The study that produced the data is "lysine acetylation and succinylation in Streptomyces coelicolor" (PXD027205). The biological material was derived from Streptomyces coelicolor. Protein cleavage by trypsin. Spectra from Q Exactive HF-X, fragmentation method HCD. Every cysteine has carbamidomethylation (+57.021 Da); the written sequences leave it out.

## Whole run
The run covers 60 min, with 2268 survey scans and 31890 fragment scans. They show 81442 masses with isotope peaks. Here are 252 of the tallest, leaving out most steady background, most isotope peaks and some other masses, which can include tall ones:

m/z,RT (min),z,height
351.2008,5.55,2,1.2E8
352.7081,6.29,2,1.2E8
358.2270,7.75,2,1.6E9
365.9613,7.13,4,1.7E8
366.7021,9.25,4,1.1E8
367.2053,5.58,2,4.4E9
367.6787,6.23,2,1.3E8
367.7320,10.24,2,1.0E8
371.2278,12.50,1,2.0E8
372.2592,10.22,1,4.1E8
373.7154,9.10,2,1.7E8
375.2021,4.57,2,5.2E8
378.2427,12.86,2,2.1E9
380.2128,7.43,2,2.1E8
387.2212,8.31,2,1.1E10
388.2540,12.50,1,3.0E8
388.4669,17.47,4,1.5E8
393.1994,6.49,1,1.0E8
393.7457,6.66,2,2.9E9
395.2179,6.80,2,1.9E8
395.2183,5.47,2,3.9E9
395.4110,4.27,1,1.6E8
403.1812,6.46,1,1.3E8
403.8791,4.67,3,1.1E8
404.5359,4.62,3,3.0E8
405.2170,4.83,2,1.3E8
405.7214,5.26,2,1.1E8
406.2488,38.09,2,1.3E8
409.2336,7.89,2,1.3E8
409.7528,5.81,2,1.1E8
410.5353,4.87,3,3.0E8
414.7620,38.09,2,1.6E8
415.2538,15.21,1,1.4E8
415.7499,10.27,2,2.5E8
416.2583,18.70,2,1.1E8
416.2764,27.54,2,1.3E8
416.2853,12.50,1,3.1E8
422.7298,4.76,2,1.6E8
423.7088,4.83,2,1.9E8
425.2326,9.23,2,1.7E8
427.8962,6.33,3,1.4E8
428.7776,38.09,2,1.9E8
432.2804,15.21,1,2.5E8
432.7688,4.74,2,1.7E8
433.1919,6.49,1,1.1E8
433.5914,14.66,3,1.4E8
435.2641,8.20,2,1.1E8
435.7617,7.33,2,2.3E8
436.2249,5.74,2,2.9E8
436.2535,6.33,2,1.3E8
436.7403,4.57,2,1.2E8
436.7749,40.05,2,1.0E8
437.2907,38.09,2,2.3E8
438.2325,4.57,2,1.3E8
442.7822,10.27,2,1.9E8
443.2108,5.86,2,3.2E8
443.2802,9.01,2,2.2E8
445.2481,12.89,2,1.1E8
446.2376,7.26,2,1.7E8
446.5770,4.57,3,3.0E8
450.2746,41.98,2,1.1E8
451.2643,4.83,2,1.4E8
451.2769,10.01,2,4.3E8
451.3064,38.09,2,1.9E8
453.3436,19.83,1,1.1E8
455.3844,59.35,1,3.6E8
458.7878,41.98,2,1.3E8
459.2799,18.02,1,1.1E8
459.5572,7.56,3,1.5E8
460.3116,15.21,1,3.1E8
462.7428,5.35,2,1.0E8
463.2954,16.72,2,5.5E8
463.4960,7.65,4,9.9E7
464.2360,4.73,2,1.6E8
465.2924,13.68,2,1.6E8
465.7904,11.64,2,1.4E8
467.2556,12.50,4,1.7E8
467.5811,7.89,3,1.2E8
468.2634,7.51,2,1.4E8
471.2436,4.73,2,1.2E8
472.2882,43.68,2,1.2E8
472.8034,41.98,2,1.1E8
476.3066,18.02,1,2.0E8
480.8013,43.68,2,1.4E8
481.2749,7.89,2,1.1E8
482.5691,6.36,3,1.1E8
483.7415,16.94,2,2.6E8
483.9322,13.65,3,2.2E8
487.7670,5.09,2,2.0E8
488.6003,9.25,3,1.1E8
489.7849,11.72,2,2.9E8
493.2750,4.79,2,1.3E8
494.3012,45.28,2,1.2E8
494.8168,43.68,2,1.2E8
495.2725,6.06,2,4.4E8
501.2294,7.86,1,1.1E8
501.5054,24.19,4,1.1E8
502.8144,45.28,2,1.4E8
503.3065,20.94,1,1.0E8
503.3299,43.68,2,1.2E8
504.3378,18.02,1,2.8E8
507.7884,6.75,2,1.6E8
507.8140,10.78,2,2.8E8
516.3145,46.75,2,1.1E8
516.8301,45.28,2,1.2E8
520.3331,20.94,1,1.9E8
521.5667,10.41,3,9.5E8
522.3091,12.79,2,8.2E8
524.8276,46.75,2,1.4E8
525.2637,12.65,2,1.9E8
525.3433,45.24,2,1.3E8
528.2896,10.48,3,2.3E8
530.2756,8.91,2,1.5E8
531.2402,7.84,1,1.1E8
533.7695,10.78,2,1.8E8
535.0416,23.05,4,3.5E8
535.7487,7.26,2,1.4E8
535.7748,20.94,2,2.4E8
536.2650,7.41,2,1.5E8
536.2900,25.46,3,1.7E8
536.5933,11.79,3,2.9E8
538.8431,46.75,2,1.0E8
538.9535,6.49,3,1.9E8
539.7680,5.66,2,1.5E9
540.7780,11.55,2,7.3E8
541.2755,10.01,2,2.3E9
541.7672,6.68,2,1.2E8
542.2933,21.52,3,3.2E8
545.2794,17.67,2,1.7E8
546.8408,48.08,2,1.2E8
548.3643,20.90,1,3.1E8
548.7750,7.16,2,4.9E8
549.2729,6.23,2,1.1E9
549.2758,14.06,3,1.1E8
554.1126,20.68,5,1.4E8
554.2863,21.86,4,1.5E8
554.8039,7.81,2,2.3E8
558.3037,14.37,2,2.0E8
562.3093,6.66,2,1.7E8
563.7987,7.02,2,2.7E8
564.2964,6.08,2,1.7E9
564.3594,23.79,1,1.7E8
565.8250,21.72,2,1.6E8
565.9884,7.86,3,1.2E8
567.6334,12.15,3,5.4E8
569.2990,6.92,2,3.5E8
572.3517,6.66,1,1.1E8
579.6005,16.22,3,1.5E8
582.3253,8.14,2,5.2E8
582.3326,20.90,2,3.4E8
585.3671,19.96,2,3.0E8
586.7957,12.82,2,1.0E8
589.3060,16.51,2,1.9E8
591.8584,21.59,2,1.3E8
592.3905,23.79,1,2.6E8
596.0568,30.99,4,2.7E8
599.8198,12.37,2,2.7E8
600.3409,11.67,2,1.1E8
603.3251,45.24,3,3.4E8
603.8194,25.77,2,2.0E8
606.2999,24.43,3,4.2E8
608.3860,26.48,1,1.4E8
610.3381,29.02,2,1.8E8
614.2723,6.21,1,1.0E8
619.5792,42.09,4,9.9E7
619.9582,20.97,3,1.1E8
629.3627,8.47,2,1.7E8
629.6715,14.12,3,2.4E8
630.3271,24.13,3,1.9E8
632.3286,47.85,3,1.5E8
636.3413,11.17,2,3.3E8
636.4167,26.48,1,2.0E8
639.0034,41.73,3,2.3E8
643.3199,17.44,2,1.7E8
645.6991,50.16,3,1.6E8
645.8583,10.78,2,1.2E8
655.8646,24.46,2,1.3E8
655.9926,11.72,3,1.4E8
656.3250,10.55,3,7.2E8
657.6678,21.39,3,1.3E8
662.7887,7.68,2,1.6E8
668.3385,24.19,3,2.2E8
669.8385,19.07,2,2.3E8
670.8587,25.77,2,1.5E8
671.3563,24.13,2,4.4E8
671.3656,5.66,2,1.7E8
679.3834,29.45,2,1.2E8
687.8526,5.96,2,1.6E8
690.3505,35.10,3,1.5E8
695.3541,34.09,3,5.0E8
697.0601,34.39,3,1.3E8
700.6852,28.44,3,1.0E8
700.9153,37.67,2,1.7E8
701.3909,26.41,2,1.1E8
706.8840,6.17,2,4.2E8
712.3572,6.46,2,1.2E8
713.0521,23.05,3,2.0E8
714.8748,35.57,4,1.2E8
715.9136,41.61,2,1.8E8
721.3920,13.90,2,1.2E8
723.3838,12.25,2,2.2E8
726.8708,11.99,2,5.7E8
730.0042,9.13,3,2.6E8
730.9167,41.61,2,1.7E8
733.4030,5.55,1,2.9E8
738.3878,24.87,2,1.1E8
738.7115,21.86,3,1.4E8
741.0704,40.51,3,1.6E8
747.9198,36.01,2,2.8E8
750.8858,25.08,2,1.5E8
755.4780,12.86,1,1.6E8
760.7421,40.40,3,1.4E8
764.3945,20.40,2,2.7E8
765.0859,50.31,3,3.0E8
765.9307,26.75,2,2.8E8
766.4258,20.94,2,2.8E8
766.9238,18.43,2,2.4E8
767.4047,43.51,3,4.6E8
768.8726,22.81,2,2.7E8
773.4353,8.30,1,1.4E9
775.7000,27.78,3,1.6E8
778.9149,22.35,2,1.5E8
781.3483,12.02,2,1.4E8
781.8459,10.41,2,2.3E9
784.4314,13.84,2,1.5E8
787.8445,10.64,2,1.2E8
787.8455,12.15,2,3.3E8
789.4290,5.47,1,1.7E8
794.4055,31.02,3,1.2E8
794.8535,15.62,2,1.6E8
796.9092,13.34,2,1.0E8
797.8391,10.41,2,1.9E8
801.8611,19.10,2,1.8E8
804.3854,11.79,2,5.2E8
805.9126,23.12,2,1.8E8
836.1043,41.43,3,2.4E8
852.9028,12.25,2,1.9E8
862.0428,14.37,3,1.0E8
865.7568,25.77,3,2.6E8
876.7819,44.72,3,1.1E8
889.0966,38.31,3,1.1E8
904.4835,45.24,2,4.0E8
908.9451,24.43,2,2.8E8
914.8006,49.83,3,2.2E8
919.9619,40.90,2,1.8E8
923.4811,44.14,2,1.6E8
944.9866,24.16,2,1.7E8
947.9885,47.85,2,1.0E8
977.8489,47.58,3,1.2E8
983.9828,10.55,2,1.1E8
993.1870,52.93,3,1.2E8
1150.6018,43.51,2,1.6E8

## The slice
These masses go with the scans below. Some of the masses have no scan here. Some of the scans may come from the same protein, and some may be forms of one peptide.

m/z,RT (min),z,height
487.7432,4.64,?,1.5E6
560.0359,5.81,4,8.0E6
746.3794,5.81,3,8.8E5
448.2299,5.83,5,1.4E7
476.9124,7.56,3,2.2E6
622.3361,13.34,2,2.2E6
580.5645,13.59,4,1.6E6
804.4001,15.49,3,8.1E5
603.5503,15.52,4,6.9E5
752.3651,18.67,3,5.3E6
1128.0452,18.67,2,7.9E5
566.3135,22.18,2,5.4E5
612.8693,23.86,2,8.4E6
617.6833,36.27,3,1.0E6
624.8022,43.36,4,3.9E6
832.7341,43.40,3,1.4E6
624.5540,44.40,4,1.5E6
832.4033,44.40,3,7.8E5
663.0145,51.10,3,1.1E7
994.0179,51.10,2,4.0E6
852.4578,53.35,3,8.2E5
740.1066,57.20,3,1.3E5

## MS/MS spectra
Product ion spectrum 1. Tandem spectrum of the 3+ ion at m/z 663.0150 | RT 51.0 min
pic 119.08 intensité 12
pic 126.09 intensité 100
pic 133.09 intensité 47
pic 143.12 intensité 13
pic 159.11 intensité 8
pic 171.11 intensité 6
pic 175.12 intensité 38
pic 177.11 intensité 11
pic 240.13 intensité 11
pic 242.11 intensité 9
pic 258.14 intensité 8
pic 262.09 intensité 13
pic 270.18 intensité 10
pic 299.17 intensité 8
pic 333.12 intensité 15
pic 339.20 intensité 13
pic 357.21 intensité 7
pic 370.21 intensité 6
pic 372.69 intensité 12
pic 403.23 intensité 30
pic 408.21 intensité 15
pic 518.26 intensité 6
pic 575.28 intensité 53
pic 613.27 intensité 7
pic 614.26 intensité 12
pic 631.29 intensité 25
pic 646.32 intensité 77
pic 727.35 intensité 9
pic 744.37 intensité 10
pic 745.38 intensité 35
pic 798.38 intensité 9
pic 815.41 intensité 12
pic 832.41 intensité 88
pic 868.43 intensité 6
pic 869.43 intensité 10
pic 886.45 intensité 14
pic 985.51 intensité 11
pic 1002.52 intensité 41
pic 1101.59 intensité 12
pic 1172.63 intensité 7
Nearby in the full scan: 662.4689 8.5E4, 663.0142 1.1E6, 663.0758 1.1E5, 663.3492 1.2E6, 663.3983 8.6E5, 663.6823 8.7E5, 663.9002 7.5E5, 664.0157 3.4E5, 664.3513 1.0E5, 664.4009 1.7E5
Fragment assignments:
imm. K(ac)-NH3	126.09
y8	832.41
y6	646.32
y5	575.28
y9	1002.52
y1	175.12
y7	745.38
y3	403.23
b6	631.29
b3	333.12
b9	886.45
b2	262.09
int VK[Acetyl]S-H2O	339.20
imm. K(ac)	143.12
b8	815.41
y10	1101.59
b6-NH3	614.26
b10	985.51
int K[Acetyl]S-H2O	240.13
b9-NH3	869.43
b7	744.37
int VK[Acetyl]	270.18
b8-NH3	798.38
b7-NH3	727.35
int ALN	299.17
int K[Acetyl]S	258.14
b6-H2O	613.27
int VK[Acetyl]S	357.21
y11	1172.63
int AV	171.11
b9-H2O	868.43
y4	518.26
int ALNA	370.21
Suggested sequence: TCALNALAAVK[Acetyl]SVAGDLDR
Confidence: 99%

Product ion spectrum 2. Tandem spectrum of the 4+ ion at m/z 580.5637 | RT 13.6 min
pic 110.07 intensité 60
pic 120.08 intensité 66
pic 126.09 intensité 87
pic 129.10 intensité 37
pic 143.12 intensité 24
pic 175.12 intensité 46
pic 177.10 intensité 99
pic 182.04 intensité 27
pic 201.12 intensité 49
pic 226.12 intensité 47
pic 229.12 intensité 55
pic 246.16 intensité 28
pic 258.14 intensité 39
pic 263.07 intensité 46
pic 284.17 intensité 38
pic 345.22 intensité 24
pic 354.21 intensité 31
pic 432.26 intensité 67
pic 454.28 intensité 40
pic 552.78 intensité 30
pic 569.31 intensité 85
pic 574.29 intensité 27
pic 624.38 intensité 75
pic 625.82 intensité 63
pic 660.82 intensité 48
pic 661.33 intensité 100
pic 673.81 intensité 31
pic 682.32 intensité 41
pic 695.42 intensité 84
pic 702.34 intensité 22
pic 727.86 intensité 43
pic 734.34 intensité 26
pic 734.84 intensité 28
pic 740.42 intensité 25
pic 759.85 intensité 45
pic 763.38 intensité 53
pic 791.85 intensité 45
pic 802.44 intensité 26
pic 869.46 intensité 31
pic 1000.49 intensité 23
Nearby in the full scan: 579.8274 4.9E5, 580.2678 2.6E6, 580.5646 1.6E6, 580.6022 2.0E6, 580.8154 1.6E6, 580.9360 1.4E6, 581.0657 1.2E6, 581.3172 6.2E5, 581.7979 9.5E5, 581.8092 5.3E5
Fragment assignments:
a2	177.10
imm. K(ac)-NH3	126.09
y7	695.42
y6	624.38
imm. F	120.08
imm. H	110.07
b14 2+	763.38
b13 2+	727.86
y4	454.28
y2	284.17
y1-H2O	129.10
int PQK	354.21
imm. K(ac)	143.12
Suggested sequence: GFPQKPYSHANK[Acetyl]GAVAGLGLHK
Confidence: 45%
Next best: GFPQK[Acetyl]PYSHANKGAVAGLGLHK, probability 45%
The site of the modification is ambiguous.

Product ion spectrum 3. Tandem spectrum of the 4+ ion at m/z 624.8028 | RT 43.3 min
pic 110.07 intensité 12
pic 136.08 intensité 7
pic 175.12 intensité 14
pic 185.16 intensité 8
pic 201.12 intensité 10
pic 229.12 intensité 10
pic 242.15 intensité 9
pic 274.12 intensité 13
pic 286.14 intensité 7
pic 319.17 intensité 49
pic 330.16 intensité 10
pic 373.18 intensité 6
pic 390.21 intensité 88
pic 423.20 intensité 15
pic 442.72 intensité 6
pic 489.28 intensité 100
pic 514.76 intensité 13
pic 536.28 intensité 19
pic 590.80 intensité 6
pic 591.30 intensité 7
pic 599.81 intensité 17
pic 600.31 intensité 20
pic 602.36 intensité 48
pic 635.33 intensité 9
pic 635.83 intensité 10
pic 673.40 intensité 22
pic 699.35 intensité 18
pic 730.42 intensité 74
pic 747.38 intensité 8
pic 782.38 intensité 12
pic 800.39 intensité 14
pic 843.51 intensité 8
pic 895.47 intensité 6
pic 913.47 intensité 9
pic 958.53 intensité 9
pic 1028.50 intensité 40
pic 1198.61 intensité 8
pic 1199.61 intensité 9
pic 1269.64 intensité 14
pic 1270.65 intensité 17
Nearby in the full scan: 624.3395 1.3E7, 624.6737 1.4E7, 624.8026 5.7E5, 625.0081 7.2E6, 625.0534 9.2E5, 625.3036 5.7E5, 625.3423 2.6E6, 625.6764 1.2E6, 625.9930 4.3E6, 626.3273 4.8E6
Fragment assignments:
y1	175.12
a2	274.12
imm. H	110.07
y6	747.38
y7 2+	442.72
Suggested sequence: DWGK[Acetyl]HPESWFSVLHGEILCR isolated at M+1
Confidence: 55%

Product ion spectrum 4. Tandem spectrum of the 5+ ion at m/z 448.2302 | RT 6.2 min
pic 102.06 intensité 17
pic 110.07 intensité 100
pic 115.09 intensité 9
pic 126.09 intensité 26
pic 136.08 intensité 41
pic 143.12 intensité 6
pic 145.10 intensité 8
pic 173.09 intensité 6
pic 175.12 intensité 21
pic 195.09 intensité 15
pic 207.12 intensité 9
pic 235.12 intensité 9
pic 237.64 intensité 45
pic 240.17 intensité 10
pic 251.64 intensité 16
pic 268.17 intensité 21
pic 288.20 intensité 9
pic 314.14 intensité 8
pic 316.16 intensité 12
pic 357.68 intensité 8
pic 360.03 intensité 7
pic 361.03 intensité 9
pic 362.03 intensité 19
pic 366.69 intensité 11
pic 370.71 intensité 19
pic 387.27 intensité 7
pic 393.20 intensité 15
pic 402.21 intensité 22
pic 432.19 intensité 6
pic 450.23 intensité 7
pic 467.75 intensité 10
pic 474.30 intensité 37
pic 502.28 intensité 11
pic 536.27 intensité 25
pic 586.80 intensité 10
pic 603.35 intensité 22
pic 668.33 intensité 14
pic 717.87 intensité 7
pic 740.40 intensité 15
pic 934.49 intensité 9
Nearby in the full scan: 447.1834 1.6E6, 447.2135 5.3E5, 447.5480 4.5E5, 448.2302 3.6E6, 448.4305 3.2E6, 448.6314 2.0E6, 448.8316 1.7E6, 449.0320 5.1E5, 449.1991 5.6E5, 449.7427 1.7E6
Fragment assignments:
imm. H	110.07
imm. Y	136.08
y4	474.30
imm. K(ac)-NH3	126.09
y9 2+	536.27
b7 2+	402.21
y5	603.35
b2	268.17
y1	175.12
y6 2+	370.71
imm. E	102.06
b4 2+	251.64
b7-H2O 2+	393.20
y6	740.40
int HG	195.09
y11 2+	668.33
b5 2+	316.16
b6 2+	366.69
b4	502.28
y10 2+	586.80
a2	240.17
y8 2+	467.75
y2	288.20
int PH-CO	207.12
int PH	235.12
y8	934.49
b6-H2O 2+	357.68
int TA-CO	145.10
y3	387.27
y12 2+	717.87
int TA	173.09
imm. K(ac)	143.12
Suggested sequence: PK[Acetyl]PHETAVYTHGHHESVLR
Confidence: 95%

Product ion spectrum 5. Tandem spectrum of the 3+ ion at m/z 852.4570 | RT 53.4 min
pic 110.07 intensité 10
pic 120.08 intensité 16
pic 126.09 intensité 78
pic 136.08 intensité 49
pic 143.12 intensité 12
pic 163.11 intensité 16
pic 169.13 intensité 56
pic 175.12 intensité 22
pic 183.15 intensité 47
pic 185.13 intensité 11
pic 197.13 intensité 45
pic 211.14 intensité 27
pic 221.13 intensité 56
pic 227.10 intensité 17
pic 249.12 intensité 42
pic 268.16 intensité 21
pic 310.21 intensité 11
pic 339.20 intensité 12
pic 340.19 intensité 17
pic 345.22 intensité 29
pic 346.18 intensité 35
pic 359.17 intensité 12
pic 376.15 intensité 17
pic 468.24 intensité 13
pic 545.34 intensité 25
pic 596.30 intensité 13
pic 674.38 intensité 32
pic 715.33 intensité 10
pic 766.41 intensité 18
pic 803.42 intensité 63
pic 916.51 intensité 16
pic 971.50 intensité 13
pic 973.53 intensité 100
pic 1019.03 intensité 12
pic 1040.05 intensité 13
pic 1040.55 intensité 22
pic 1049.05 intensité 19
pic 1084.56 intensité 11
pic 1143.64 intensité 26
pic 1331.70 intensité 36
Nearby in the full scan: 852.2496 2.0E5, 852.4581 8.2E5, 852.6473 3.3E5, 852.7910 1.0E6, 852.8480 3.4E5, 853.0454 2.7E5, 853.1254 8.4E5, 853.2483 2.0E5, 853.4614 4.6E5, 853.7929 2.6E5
Fragment assignments:
y9	973.53
imm. K(ac)-NH3	126.09
y7	803.42
a2	221.13
int PI-CO	183.15
b2	249.12
y12	1331.70
b3	346.18
y6	674.38
y3	345.22
int PI	211.14
y10	1143.64
y5	545.34
y1	175.12
y20-NH3 2+	1040.55
int IPG	268.16
y20 2+	1049.05
y8	916.51
imm. F	120.08
int PGLAEQ	596.30
int PGLAE	468.24
y20-H2O 2+	1040.05
imm. K(ac)	143.12
int PGLA	339.20
int GMK[Acetyl]	359.17
int LA	185.13
Suggested sequence: TFPIPGLAEQGIGMK[Acetyl]GIEESIGLR
Confidence: 99%

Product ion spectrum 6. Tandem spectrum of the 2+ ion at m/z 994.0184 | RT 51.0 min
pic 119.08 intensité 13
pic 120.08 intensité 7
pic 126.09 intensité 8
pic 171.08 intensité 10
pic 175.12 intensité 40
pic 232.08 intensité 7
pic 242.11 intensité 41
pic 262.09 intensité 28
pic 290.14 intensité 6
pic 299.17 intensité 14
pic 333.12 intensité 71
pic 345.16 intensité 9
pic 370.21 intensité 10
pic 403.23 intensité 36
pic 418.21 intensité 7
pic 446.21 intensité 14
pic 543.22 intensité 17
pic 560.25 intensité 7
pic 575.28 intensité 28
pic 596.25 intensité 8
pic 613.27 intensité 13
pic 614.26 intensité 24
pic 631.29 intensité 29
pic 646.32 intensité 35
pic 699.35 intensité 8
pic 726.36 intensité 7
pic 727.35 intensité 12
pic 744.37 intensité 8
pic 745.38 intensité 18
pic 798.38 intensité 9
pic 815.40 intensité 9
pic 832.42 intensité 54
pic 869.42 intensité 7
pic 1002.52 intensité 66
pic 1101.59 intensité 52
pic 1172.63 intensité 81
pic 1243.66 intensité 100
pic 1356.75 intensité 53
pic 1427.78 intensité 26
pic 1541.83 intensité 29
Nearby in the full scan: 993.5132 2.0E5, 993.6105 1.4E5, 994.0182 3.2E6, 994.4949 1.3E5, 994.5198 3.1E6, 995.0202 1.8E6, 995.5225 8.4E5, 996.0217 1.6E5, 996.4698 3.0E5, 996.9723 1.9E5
The same neutral mass as scan 1, in a different charge state and at about the same time. Recurring here: scan 1's y3, y5, y6, y7, y8, y9, y10 and y11.
Fragment assignments:
y12	1243.66
y11	1172.63
b3	333.12
y9	1002.52
y8	832.42
y13	1356.75
y10	1101.59
y1	175.12
y3	403.23
y6	646.32
b6	631.29
y15	1541.83
y5	575.28
b2	262.09
y14	1427.78
b6-NH3	614.26
y7	745.38
b5-NH3	543.22
b4	446.21
int ALN	299.17
b6-H2O	613.27
b7-NH3	727.35
int ALNA	370.21
int CAL	345.16
b8-NH3	798.38
b8	815.40
imm. K(ac)-NH3	126.09
b7	744.37
b5	560.25
a4	418.21
int CA	232.08
b9-NH3	869.42
b7-H2O	726.36
y2	290.14
Suggested sequence: TCALNALAAVK[Acetyl]SVAGDLDR
Confidence: 99%

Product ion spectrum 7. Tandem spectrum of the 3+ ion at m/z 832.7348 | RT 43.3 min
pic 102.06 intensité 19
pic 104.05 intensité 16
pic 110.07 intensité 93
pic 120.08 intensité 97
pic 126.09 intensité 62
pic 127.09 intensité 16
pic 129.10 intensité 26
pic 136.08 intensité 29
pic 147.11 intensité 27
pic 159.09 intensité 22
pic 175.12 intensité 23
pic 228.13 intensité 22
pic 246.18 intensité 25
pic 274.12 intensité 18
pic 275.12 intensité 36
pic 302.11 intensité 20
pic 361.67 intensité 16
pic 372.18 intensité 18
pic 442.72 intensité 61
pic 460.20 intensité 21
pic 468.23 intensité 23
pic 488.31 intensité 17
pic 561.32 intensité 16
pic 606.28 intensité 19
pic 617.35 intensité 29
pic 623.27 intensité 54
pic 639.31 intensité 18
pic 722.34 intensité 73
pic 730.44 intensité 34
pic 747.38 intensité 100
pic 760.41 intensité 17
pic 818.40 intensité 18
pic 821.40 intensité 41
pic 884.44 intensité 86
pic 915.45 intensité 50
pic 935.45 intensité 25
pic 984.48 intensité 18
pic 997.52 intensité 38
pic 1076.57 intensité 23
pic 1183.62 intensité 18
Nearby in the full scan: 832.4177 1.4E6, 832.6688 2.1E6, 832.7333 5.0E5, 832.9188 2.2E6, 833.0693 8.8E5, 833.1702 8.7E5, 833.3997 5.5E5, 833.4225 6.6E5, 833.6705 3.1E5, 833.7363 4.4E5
Fragment assignments:
y6	747.38
imm. F	120.08
imm. H	110.07
y7	884.44
imm. K(ac)-NH3	126.09
y7 2+	442.72
y15 2+	915.45
y8	997.52
y1	175.12
int GK[Acetyl]	228.13
imm. W	159.09
b2	302.11
imm. E	102.06
a2	274.12
y10	1183.62
y4	561.32
Suggested sequence: DWGK[Acetyl]HPESWFSVLHGEILCR isolated at M+1
Confidence: 90%

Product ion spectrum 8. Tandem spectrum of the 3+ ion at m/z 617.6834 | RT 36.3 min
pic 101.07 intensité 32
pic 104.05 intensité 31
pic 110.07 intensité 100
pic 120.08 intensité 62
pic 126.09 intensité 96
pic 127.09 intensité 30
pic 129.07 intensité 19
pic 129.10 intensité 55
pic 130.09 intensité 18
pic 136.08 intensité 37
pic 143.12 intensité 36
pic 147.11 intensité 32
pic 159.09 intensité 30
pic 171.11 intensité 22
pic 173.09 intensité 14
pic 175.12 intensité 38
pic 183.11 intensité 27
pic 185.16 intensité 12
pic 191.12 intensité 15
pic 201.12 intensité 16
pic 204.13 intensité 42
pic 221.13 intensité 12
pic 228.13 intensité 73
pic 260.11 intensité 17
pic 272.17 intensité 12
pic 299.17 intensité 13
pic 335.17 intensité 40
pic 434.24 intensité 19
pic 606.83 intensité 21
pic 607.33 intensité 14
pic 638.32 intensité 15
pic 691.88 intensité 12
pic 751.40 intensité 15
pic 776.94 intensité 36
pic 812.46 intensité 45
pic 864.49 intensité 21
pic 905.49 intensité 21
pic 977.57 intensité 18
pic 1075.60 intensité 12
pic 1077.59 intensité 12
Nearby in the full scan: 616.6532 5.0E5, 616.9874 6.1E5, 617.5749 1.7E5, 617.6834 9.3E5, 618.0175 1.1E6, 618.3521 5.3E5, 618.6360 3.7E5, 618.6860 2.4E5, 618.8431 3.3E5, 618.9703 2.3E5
Fragment assignments:
imm. H	110.07
imm. K(ac)-NH3	126.09
b3	228.13
y1-H2O	129.10
y16 2+	812.46
y2	204.13
y3	335.17
imm. K(ac)	143.12
y15 2+	776.94
a2	101.07
y1	147.11
imm. M	104.05
int AV	171.11
y9	905.49
y11 2+	606.83
b2	129.07
y4	434.24
y1-NH3	130.09
b4	299.17
y10	1075.60
y13 2+	691.88
Suggested sequence: GAVAGLGLHK[Acetyl]GVAMIVMGK
Confidence: 99%

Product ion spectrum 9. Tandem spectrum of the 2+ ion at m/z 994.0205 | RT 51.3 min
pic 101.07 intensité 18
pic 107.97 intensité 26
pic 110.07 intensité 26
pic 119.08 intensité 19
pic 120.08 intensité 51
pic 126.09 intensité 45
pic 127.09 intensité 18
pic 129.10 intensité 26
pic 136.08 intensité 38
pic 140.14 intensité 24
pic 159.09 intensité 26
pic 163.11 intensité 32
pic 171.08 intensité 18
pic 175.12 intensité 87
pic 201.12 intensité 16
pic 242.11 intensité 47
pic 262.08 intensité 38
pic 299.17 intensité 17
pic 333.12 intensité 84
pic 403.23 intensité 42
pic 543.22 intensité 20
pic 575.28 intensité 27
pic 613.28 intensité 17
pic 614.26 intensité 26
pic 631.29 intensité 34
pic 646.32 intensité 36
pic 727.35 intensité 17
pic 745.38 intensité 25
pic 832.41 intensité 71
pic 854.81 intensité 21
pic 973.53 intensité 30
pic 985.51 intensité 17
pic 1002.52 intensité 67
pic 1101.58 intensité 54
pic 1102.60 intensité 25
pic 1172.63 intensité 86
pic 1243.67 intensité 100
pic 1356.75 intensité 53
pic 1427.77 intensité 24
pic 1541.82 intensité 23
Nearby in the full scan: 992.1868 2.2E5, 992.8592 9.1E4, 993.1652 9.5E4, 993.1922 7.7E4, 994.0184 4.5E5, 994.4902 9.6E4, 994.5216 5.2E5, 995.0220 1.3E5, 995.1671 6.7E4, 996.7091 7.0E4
The same neutral mass as scan 1, at another charge and at about the same time. Recurring here: that scan's y3, y5, y6, y7, y8, y9, y10 and y11.
Fragment assignments:
y12	1243.67
y1	175.12
y11	1172.63
b3	333.12
y8	832.41
y9	1002.52
y10	1101.58
y13	1356.75
imm. K(ac)-NH3	126.09
y3	403.23
b2	262.08
y6	646.32
b6	631.29
y5	575.28
b6-NH3	614.26
y7	745.38
y14	1427.77
y15	1541.82
b5-NH3	543.22
int ALN	299.17
b7-NH3	727.35
b6-H2O	613.28
b10	985.51
Suggested sequence: TCALNALAAVK[Acetyl]SVAGDLDR
Confidence: 99%

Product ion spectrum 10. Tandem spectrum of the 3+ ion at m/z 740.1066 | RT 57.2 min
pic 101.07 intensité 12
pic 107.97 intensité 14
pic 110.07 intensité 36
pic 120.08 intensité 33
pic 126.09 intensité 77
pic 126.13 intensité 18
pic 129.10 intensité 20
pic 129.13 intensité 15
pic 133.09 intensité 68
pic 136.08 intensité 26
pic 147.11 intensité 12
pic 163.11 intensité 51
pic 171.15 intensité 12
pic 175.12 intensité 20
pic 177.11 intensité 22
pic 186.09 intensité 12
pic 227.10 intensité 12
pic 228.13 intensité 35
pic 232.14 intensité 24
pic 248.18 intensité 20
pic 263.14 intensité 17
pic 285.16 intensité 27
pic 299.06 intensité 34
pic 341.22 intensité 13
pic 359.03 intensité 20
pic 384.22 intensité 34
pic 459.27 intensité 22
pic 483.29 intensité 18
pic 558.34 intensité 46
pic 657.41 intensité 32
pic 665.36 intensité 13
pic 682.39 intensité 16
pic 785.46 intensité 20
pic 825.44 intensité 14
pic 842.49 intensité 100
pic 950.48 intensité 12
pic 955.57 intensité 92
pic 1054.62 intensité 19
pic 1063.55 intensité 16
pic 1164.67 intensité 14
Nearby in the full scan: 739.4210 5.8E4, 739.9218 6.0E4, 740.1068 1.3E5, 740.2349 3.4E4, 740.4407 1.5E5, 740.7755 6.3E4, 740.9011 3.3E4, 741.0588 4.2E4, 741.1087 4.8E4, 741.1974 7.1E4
Fragment assignments:
y8	842.49
y9	955.57
imm. K(ac)-NH3	126.09
y5	558.34
b3	228.13
int VNK[Acetyl]	384.22
y6	657.41
int NK[Acetyl]	285.16
y2	232.14
y4	459.27
y1	175.12
y7	785.46
int VVNK[Acetyl]	483.29
b7	682.39
b11	1164.67
b4	341.22
b7-NH3	665.36
int GQ	186.09
imm. Q	101.07
Suggested sequence: GGLLQNVVVNK[Acetyl]VIGQVVNIGR
Confidence: 99%

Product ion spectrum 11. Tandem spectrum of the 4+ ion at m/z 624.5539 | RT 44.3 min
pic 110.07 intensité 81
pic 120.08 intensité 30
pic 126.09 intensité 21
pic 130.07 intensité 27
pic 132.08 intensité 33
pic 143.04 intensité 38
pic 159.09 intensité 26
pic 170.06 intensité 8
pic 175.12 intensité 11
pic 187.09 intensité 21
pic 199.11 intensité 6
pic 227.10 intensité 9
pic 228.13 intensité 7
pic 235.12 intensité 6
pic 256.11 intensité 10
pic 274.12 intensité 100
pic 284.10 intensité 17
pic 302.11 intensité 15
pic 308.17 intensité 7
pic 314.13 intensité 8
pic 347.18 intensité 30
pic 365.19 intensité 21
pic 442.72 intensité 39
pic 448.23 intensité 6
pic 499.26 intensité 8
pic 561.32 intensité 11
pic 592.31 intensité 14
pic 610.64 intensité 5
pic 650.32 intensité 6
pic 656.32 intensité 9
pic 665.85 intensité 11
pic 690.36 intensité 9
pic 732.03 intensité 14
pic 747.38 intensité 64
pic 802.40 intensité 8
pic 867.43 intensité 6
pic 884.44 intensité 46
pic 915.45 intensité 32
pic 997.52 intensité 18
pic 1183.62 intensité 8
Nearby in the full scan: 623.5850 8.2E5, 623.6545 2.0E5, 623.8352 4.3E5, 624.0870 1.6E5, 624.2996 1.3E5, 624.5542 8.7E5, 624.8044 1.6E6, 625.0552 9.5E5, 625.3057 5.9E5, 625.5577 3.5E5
Fragment assignments:
a2	274.12
imm. H	110.07
y6	747.38
y7	884.44
y7 2+	442.72
y15 2+	915.45
imm. F	120.08
imm. W	159.09
imm. K(ac)-NH3	126.09
y6-H2O 2+	365.19
y8	997.52
b2-H2O	284.10
b2	302.11
y10 2+	592.31
y18 3+	732.03
y1	175.12
y11 2+	665.85
y4	561.32
y16 3+	656.32
int PE	227.10
y5	690.36
y10	1183.62
y13 2+	802.40
y8 2+	499.26
int PES	314.13
int GK[Acetyl]	228.13
int K[Acetyl]H	308.17
y3	448.23
int PE-CO	199.11
int HP	235.12
y15 3+	610.64
Suggested sequence: DWGK[Acetyl]HPESWFSVLHGEILCR
Confidence: 99%

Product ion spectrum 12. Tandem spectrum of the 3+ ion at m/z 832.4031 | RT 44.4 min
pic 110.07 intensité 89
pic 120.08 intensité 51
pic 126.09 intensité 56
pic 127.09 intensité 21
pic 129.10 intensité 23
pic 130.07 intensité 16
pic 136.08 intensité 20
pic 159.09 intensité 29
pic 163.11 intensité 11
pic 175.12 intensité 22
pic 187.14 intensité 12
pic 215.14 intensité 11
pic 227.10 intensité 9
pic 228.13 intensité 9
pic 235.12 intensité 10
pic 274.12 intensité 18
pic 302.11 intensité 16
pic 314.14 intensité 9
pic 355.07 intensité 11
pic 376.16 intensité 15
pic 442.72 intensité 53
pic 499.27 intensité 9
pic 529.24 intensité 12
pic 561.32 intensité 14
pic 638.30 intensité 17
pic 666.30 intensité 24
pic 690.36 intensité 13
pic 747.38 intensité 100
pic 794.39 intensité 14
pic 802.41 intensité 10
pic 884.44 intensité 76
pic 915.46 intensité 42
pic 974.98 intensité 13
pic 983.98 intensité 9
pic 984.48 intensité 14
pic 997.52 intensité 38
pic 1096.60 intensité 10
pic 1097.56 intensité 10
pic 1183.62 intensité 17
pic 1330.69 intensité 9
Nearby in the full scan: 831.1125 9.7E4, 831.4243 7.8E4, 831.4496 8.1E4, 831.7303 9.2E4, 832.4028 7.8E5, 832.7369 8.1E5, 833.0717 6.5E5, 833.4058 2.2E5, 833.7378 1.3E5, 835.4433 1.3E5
Same neutral mass as scan 11, at another charge and at about the same time. Shared peaks include that scan's y6, y7, y7 2+, y8, y8 2+, y10, y13 2+ and y15 2+.
Fragment assignments:
y6	747.38
imm. H	110.07
y7	884.44
imm. K(ac)-NH3	126.09
y7 2+	442.72
imm. F	120.08
y15 2+	915.46
y8	997.52
imm. W	159.09
b5	666.30
y1	175.12
a2	274.12
y10	1183.62
b2	302.11
y16 2+ iso1	984.48
y4	561.32
y5	690.36
y16-H2O 2+	974.98
b4	529.24
y13 2+	802.41
int HP	235.12
y8 2+	499.27
y16 2+	983.98
int PES	314.14
int GK[Acetyl]	228.13
y11	1330.69
int PE	227.10
Suggested sequence: DWGK[Acetyl]HPESWFSVLHGEILCR
Confidence: 99%

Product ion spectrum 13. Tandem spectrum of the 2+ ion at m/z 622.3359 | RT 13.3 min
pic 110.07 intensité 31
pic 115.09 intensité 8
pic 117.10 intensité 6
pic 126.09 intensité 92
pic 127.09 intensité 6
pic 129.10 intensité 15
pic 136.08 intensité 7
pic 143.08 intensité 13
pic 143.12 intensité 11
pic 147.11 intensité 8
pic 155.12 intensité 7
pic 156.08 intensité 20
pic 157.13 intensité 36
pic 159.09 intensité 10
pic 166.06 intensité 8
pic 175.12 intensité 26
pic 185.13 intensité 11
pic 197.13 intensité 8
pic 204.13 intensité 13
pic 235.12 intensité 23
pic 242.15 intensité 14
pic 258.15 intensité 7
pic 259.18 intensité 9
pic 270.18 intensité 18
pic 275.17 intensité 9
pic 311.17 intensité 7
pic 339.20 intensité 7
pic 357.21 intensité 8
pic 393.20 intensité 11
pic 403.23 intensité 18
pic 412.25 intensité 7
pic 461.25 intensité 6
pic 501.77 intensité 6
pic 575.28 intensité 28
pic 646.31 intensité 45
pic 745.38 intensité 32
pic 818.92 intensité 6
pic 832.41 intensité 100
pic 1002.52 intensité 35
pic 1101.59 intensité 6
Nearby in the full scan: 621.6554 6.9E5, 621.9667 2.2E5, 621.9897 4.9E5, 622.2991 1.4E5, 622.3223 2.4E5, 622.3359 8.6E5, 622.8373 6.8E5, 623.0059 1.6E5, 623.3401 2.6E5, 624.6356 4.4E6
Compared with scan 6, this peptide measures about 743.37 Da lighter. Shared peaks include scan 6's y1, y3, y5, y6, y7, y8, y9 and y10.
Fragment assignments:
y8	832.41
imm. K(ac)-NH3	126.09
y6	646.31
y9	1002.52
y7	745.38
y5	575.28
y1	175.12
y3	403.23
int VK[Acetyl]	270.18
b3	242.15
b2	143.08
imm. K(ac)	143.12
a2	115.09
int VK[Acetyl]S	357.21
int VK[Acetyl]S-H2O	339.20
b4	412.25
int K[Acetyl]S	258.15
y9 2+	501.77
y10	1101.59
Suggested sequence: AAVK[Acetyl]SVAGDLDR
Confidence: 99%

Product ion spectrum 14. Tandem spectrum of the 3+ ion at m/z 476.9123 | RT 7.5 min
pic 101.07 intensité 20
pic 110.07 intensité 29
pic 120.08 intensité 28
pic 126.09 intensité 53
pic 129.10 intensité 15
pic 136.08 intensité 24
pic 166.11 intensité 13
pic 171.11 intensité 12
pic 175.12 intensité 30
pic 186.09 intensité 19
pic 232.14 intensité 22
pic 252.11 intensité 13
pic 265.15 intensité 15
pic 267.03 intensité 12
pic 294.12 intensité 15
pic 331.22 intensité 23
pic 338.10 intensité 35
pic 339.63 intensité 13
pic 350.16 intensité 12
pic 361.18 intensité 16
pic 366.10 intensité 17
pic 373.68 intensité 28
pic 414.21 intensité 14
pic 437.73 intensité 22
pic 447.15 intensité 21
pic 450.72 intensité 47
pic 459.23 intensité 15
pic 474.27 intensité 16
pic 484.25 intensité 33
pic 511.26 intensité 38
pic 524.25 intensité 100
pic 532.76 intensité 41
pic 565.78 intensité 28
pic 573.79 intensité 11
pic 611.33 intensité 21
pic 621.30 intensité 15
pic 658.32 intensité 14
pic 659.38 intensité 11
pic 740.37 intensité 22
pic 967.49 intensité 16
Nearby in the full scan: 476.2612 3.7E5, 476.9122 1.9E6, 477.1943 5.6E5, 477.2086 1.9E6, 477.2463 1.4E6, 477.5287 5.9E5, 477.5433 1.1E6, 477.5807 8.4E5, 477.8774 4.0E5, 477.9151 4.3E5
Fragment assignments:
imm. K(ac)-NH3	126.09
y8 2+	484.25
y1	175.12
imm. H	110.07
y9 2+	565.78
imm. Y	136.08
y6	740.37
y2	232.14
y5	611.33
imm. Q	101.07
y8	967.49
y3	361.18
y4	474.27
y10-NH3 2+	621.30
y11 2+	658.32
b2	171.11
Suggested sequence: LGQYGK[Acetyl]EHLEGR
Confidence: 99%

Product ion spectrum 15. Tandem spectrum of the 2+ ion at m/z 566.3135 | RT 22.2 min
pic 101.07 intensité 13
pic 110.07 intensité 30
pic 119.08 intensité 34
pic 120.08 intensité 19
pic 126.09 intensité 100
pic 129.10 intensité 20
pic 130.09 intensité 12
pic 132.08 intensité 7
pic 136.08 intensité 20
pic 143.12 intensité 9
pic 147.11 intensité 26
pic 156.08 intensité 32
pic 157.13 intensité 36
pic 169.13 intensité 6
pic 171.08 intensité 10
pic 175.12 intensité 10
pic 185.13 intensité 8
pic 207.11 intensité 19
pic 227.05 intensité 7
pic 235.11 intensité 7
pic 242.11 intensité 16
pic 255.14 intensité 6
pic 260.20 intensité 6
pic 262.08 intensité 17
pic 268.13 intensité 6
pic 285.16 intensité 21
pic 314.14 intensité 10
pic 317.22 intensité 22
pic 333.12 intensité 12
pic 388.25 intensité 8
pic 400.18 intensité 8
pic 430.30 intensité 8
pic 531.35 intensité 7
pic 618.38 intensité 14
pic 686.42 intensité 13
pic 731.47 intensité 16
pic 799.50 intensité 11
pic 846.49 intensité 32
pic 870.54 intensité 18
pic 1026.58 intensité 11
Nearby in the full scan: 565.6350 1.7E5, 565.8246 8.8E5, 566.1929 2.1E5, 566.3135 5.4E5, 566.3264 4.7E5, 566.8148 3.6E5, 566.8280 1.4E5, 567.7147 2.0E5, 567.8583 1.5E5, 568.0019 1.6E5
Relative to scan 6, this peptide measures about 855.41 Da lighter. The peaks in common include scan 6's b2 and b3. Moved by the same mass: that scan's y9 to 147.11 (y1 here), y11 to 317.22 (y3 here), y12 to 388.25 (y4 here), y15 to 686.42 (y7 here).
Fragment assignments:
y1	147.11
y3	317.22
y1-H2O	129.10
y9	870.54
b2	262.08
y7	686.42
y1-NH3	130.09
b3	333.12
y8	799.50
y4	388.25
Suggested sequence: TCALNALAAVK
Confidence: 99%

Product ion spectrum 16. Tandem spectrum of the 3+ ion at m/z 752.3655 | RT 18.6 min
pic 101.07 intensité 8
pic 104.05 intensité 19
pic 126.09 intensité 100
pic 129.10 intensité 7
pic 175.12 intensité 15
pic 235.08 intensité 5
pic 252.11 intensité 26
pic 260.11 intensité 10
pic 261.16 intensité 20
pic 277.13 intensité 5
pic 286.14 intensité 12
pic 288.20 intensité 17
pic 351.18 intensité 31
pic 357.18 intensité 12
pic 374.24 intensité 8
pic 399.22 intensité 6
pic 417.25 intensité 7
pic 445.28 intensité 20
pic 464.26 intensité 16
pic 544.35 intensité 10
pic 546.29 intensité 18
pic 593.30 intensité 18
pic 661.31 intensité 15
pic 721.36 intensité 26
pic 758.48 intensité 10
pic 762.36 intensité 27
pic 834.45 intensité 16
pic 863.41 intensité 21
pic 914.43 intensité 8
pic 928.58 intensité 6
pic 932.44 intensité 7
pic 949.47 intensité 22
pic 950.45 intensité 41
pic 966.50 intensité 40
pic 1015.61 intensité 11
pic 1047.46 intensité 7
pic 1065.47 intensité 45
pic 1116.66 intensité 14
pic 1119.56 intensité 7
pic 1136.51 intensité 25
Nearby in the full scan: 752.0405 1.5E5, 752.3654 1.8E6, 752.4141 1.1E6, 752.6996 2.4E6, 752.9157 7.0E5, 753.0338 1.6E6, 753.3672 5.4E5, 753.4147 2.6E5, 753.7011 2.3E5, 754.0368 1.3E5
Fragment assignments:
imm. K(ac)-NH3	126.09
y9	1065.47
y8	950.45
b3	351.18
y6	762.36
b2	252.11
b6	721.36
y10	1136.51
b8	949.47
y7	863.41
b5	593.30
y4	546.29
y2	288.20
b7	834.45
b4	464.26
y5	661.31
y1	175.12
int QLD	357.18
int DK[Acetyl]	286.14
imm. Q	101.07
b8-NH3	932.44
y9-H2O	1047.46
y3	417.25
int LDK[Acetyl]	399.22
b2-NH3	235.08
Suggested sequence: NHVLEQLDK[Acetyl]ADSTTDEEIR
Confidence: 99%

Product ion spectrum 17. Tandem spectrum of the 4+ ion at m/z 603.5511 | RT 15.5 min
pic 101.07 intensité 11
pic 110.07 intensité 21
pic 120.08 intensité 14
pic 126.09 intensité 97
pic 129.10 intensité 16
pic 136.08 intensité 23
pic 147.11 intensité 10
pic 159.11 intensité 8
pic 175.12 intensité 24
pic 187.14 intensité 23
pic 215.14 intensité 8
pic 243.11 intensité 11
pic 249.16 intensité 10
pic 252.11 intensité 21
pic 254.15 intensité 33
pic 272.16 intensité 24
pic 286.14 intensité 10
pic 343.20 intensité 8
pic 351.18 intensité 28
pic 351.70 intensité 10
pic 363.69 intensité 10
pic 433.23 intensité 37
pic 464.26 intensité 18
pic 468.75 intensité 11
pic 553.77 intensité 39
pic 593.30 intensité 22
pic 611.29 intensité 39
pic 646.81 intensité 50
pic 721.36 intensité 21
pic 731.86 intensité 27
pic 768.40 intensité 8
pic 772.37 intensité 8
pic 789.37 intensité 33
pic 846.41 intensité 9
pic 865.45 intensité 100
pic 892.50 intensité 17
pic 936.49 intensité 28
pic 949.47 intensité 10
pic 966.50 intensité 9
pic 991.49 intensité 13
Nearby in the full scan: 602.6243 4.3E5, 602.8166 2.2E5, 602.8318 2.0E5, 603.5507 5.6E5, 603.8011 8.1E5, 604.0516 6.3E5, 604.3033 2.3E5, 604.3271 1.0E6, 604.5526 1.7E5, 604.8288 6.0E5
Relative to scan 16, the neutral mass is about 156.10 Da heavier. The peaks in common include scan 16's b2, b3, b4, b5, b6, b8 and y1.
Fragment assignments:
imm. K(ac)-NH3	126.09
y11 2+	646.81
y10 2+	611.29
y9 2+	553.77
y13 2+	789.37
b3	351.18
y12 2+	731.86
y1	175.12
b5	593.30
b6	721.36
b2	252.11
imm. H	110.07
b4	464.26
imm. Q	101.07
b8	949.47
y5 2+	351.70
Suggested sequence: NHVLEQLDK[Acetyl]ADSTTDEEIRR
Confidence: 99%

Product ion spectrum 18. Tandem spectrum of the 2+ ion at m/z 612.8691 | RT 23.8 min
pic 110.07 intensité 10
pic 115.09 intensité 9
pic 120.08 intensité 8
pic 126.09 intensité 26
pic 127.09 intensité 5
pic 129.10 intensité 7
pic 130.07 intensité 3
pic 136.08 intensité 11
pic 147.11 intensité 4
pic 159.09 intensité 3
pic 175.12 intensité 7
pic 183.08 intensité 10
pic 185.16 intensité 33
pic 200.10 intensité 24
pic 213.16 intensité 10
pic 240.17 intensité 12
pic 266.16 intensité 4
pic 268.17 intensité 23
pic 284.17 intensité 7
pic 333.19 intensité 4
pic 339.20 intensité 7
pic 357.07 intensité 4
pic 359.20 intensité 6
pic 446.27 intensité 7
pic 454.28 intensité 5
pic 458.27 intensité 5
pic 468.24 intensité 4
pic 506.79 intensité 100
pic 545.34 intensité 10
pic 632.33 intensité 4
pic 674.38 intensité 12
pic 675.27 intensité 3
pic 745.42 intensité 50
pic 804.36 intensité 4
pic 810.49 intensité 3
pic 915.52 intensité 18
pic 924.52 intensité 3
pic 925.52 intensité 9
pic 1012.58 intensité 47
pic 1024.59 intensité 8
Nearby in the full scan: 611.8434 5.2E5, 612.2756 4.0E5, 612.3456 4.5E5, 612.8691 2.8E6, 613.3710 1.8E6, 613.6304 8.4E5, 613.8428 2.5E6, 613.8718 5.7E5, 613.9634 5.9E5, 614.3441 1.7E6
Fragment assignments:
y9 2+	506.79
y7	745.42
y9	1012.58
a2	185.16
imm. K(ac)-NH3	126.09
int PK[Acetyl]	268.17
y8	915.52
y6	674.38
int PK[Acetyl]-CO	240.17
b2	213.16
y5	545.34
int PK[Acetyl]A	339.20
y1	175.12
y4	446.27
y8 2+	458.27
int PK[Acetyl]AE	468.24
y3	333.19
Suggested sequence: VLPK[Acetyl]AEVLTGR
Confidence: 99%

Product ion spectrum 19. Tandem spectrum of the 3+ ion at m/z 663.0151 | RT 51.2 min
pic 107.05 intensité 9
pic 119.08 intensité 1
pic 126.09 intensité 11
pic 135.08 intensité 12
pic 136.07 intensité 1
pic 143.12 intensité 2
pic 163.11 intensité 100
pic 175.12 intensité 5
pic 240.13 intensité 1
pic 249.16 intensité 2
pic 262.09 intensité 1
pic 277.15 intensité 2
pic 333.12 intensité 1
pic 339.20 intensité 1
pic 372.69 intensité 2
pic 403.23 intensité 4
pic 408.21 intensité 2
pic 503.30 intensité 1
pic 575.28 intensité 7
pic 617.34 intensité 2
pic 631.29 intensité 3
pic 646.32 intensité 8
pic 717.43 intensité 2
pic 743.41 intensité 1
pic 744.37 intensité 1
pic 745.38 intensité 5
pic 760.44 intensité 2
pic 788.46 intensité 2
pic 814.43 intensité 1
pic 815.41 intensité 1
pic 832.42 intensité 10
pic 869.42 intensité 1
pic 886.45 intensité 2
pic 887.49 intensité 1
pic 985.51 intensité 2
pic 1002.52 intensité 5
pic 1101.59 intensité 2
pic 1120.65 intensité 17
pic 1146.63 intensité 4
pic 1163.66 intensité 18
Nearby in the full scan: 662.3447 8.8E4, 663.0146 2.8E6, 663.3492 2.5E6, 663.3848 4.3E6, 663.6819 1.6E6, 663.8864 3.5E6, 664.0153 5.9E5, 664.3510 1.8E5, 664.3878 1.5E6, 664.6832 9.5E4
The same precursor as scan 1 and at about the same time. Shared peaks include scan 1's y1, y3, y5, y6, y7, y8, y9 and y10.
Fragment assignments:
imm. K(ac)-NH3	126.09
y8	832.42
y6	646.32
y5	575.28
y9	1002.52
y7	745.38
y1	175.12
y3	403.23
b6	631.29
b9	886.45
y10	1101.59
b10	985.51
imm. K(ac)	143.12
b3	333.12
b2	262.09
b8	815.41
b7	744.37
b9-NH3	869.42
Suggested sequence: TCALNALAAVK[Acetyl]SVAGDLDR
Confidence: 99%

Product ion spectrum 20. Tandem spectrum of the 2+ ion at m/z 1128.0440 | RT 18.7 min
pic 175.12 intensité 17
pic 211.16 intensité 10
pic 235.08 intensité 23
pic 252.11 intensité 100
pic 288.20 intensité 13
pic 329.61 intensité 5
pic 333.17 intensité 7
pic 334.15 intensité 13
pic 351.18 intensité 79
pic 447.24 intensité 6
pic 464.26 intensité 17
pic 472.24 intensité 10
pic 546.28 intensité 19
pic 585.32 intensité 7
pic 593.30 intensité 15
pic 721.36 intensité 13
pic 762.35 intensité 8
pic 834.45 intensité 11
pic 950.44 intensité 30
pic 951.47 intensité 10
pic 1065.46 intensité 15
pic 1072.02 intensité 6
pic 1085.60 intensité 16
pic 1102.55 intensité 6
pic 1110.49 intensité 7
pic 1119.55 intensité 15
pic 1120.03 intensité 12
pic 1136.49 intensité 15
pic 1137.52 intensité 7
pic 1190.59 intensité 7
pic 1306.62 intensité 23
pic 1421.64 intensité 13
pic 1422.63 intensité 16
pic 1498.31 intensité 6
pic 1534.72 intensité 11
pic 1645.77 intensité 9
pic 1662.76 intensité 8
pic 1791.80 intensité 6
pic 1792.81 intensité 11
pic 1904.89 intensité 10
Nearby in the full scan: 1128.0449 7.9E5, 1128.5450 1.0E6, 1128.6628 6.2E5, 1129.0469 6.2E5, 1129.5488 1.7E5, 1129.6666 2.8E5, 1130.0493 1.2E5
Same neutral mass as scan 16, at another charge and at about the same time. Shared peaks include that scan's b7, y1, y2, y4, y6, y8, y9 and y10.
Fragment assignments:
b2	252.11
b3	351.18
y8	950.44
b2-NH3	235.08
y11	1306.62
y4	546.28
b4	464.26
y1	175.12
y12 iso1	1422.63
y9	1065.46
b5	593.30
y10	1136.49
y12	1421.64
y2	288.20
b6	721.36
b3-NH3	334.15
y15 iso1	1792.81
b7	834.45
y13	1534.72
y16	1904.89
y14-NH3	1645.77
y14	1662.76
y6	762.35
b3-H2O	333.17
b4-NH3	447.24
b9-NH3	1102.55
y15	1791.80
Suggested sequence: NHVLEQLDK[Acetyl]ADSTTDEEIR
Confidence: 99%

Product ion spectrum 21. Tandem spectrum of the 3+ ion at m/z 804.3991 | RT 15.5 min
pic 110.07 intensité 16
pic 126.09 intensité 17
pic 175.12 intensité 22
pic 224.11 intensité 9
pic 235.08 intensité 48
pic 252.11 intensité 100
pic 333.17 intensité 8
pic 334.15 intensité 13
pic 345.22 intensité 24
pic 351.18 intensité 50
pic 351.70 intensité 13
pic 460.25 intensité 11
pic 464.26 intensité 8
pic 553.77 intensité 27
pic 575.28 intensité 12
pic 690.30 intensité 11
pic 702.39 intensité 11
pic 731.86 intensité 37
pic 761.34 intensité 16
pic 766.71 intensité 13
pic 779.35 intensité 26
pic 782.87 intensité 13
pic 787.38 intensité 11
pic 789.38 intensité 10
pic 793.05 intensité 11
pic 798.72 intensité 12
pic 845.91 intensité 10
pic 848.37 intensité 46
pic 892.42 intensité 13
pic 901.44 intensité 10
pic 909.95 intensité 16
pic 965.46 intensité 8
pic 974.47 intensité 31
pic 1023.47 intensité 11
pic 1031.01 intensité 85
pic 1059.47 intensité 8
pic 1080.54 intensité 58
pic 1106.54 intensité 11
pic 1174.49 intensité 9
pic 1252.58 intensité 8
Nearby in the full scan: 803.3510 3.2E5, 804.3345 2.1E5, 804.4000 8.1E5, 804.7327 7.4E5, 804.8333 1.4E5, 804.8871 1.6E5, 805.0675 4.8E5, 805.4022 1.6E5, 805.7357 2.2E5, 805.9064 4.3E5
The same neutral mass as scan 17, at another charge and at about the same time. Shared peaks include that scan's b2, b3, b4, y1, y5 2+, y9 2+, y12 2+ and y13 2+.
Fragment assignments:
b2	252.11
y17 2+	1031.01
y18 2+	1080.54
b3	351.18
b2-NH3	235.08
y12 2+	731.86
y16 2+	974.47
y9 2+	553.77
y1	175.12
imm. K(ac)-NH3	126.09
imm. H	110.07
y15 2+	909.95
b3-NH3	334.15
y5 2+	351.70
precursor-NH3 3+	798.72
y5	702.39
y9	1106.54
y13 2+	789.38
y14 2+	845.91
y7-NH3	901.44
a2	224.11
b4	464.26
y16-H2O 2+	965.46
b3-H2O	333.17
Suggested sequence: NHVLEQLDK[Acetyl]ADSTTDEEIRR
Confidence: 99%

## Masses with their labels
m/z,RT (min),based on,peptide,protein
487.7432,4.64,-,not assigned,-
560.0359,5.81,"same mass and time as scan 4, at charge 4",PK[Acetyl]PHETAVYTHGHHESVLR,Methyltransferase domain-containing protein (Q9ZC03)
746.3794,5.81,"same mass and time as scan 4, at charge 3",PK[Acetyl]PHETAVYTHGHHESVLR,Methyltransferase domain-containing protein (Q9ZC03)
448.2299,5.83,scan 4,PK[Acetyl]PHETAVYTHGHHESVLR,Methyltransferase domain-containing protein (Q9ZC03)
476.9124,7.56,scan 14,LGQYGK[Acetyl]EHLEGR,Oxidoreductase (Q8CJX7)
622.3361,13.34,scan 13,AAVK[Acetyl]SVAGDLDR,Endoribonuclease L-PSP/chorismate mutase-like domain-containing protein (Q9XA38)
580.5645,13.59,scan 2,GFPQKPYSHANK[Acetyl]GAVAGLGLHK (site uncertain),Oxidoreductase (Q8CJX7)
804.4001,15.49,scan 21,NHVLEQLDK[Acetyl]ADSTTDEEIRR,Oxidoreductase (Q8CJX7)
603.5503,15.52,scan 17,NHVLEQLDK[Acetyl]ADSTTDEEIRR,Oxidoreductase (Q8CJX7)
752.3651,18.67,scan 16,NHVLEQLDK[Acetyl]ADSTTDEEIR,Oxidoreductase (Q8CJX7)
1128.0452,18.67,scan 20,NHVLEQLDK[Acetyl]ADSTTDEEIR,Oxidoreductase (Q8CJX7)
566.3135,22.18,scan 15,TCALNALAAVK,Endoribonuclease L-PSP/chorismate mutase-like domain-containing protein (Q9XA38)
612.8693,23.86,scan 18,VLPK[Acetyl]AEVLTGR,Oxidoreductase (Q8CJX7)
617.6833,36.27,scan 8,GAVAGLGLHK[Acetyl]GVAMIVMGK,Oxidoreductase (Q8CJX7)
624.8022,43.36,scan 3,DWGK[Acetyl]HPESWFSVLHGEILCR isolated at M+1 (uncertain),"Methyltransferase domain-containing protein (Q9ZC03), if the peptide is right"
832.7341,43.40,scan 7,DWGK[Acetyl]HPESWFSVLHGEILCR isolated at M+1,Methyltransferase domain-containing protein (Q9ZC03)
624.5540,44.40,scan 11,DWGK[Acetyl]HPESWFSVLHGEILCR,Methyltransferase domain-containing protein (Q9ZC03)
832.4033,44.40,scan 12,DWGK[Acetyl]HPESWFSVLHGEILCR,Methyltransferase domain-containing protein (Q9ZC03)
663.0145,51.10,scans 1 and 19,TCALNALAAVK[Acetyl]SVAGDLDR,Endoribonuclease L-PSP/chorismate mutase-like domain-containing protein (Q9XA38)
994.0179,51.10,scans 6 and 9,TCALNALAAVK[Acetyl]SVAGDLDR,Endoribonuclease L-PSP/chorismate mutase-like domain-containing protein (Q9XA38)
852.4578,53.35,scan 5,TFPIPGLAEQGIGMK[Acetyl]GIEESIGLR,Oxidoreductase (Q8CJX7)
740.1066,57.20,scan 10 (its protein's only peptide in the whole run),GGLLQNVVVNK[Acetyl]VIGQVVNIGR,ABC transporter permease protein (Q9L1C4) (rests on one peptide)

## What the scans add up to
- Scans 1, 6, 9, 13, 15 and 19: 3 peptides of Endoribonuclease L-PSP/chorismate mutase-like domain-containing protein (SCO3575, Q9XA38). These scans cover residues 69-87 of its 155 residues.
- Scans 2, 5, 8, 14, 16, 17, 18, 20 and 21: 7 peptides of Oxidoreductase (SCO3092, Q8CJX7). These scans cover residues 43-53, 91-134, 193-204 and 322-352 of its 446 residues.
- Scans 4, 7, 11 and 12: 2 peptides of Methyltransferase domain-containing protein (SCO6510, Q9ZC03). These scans cover residues 2-20 and 251-270 of its 273 residues. Scan 3 may belong here too.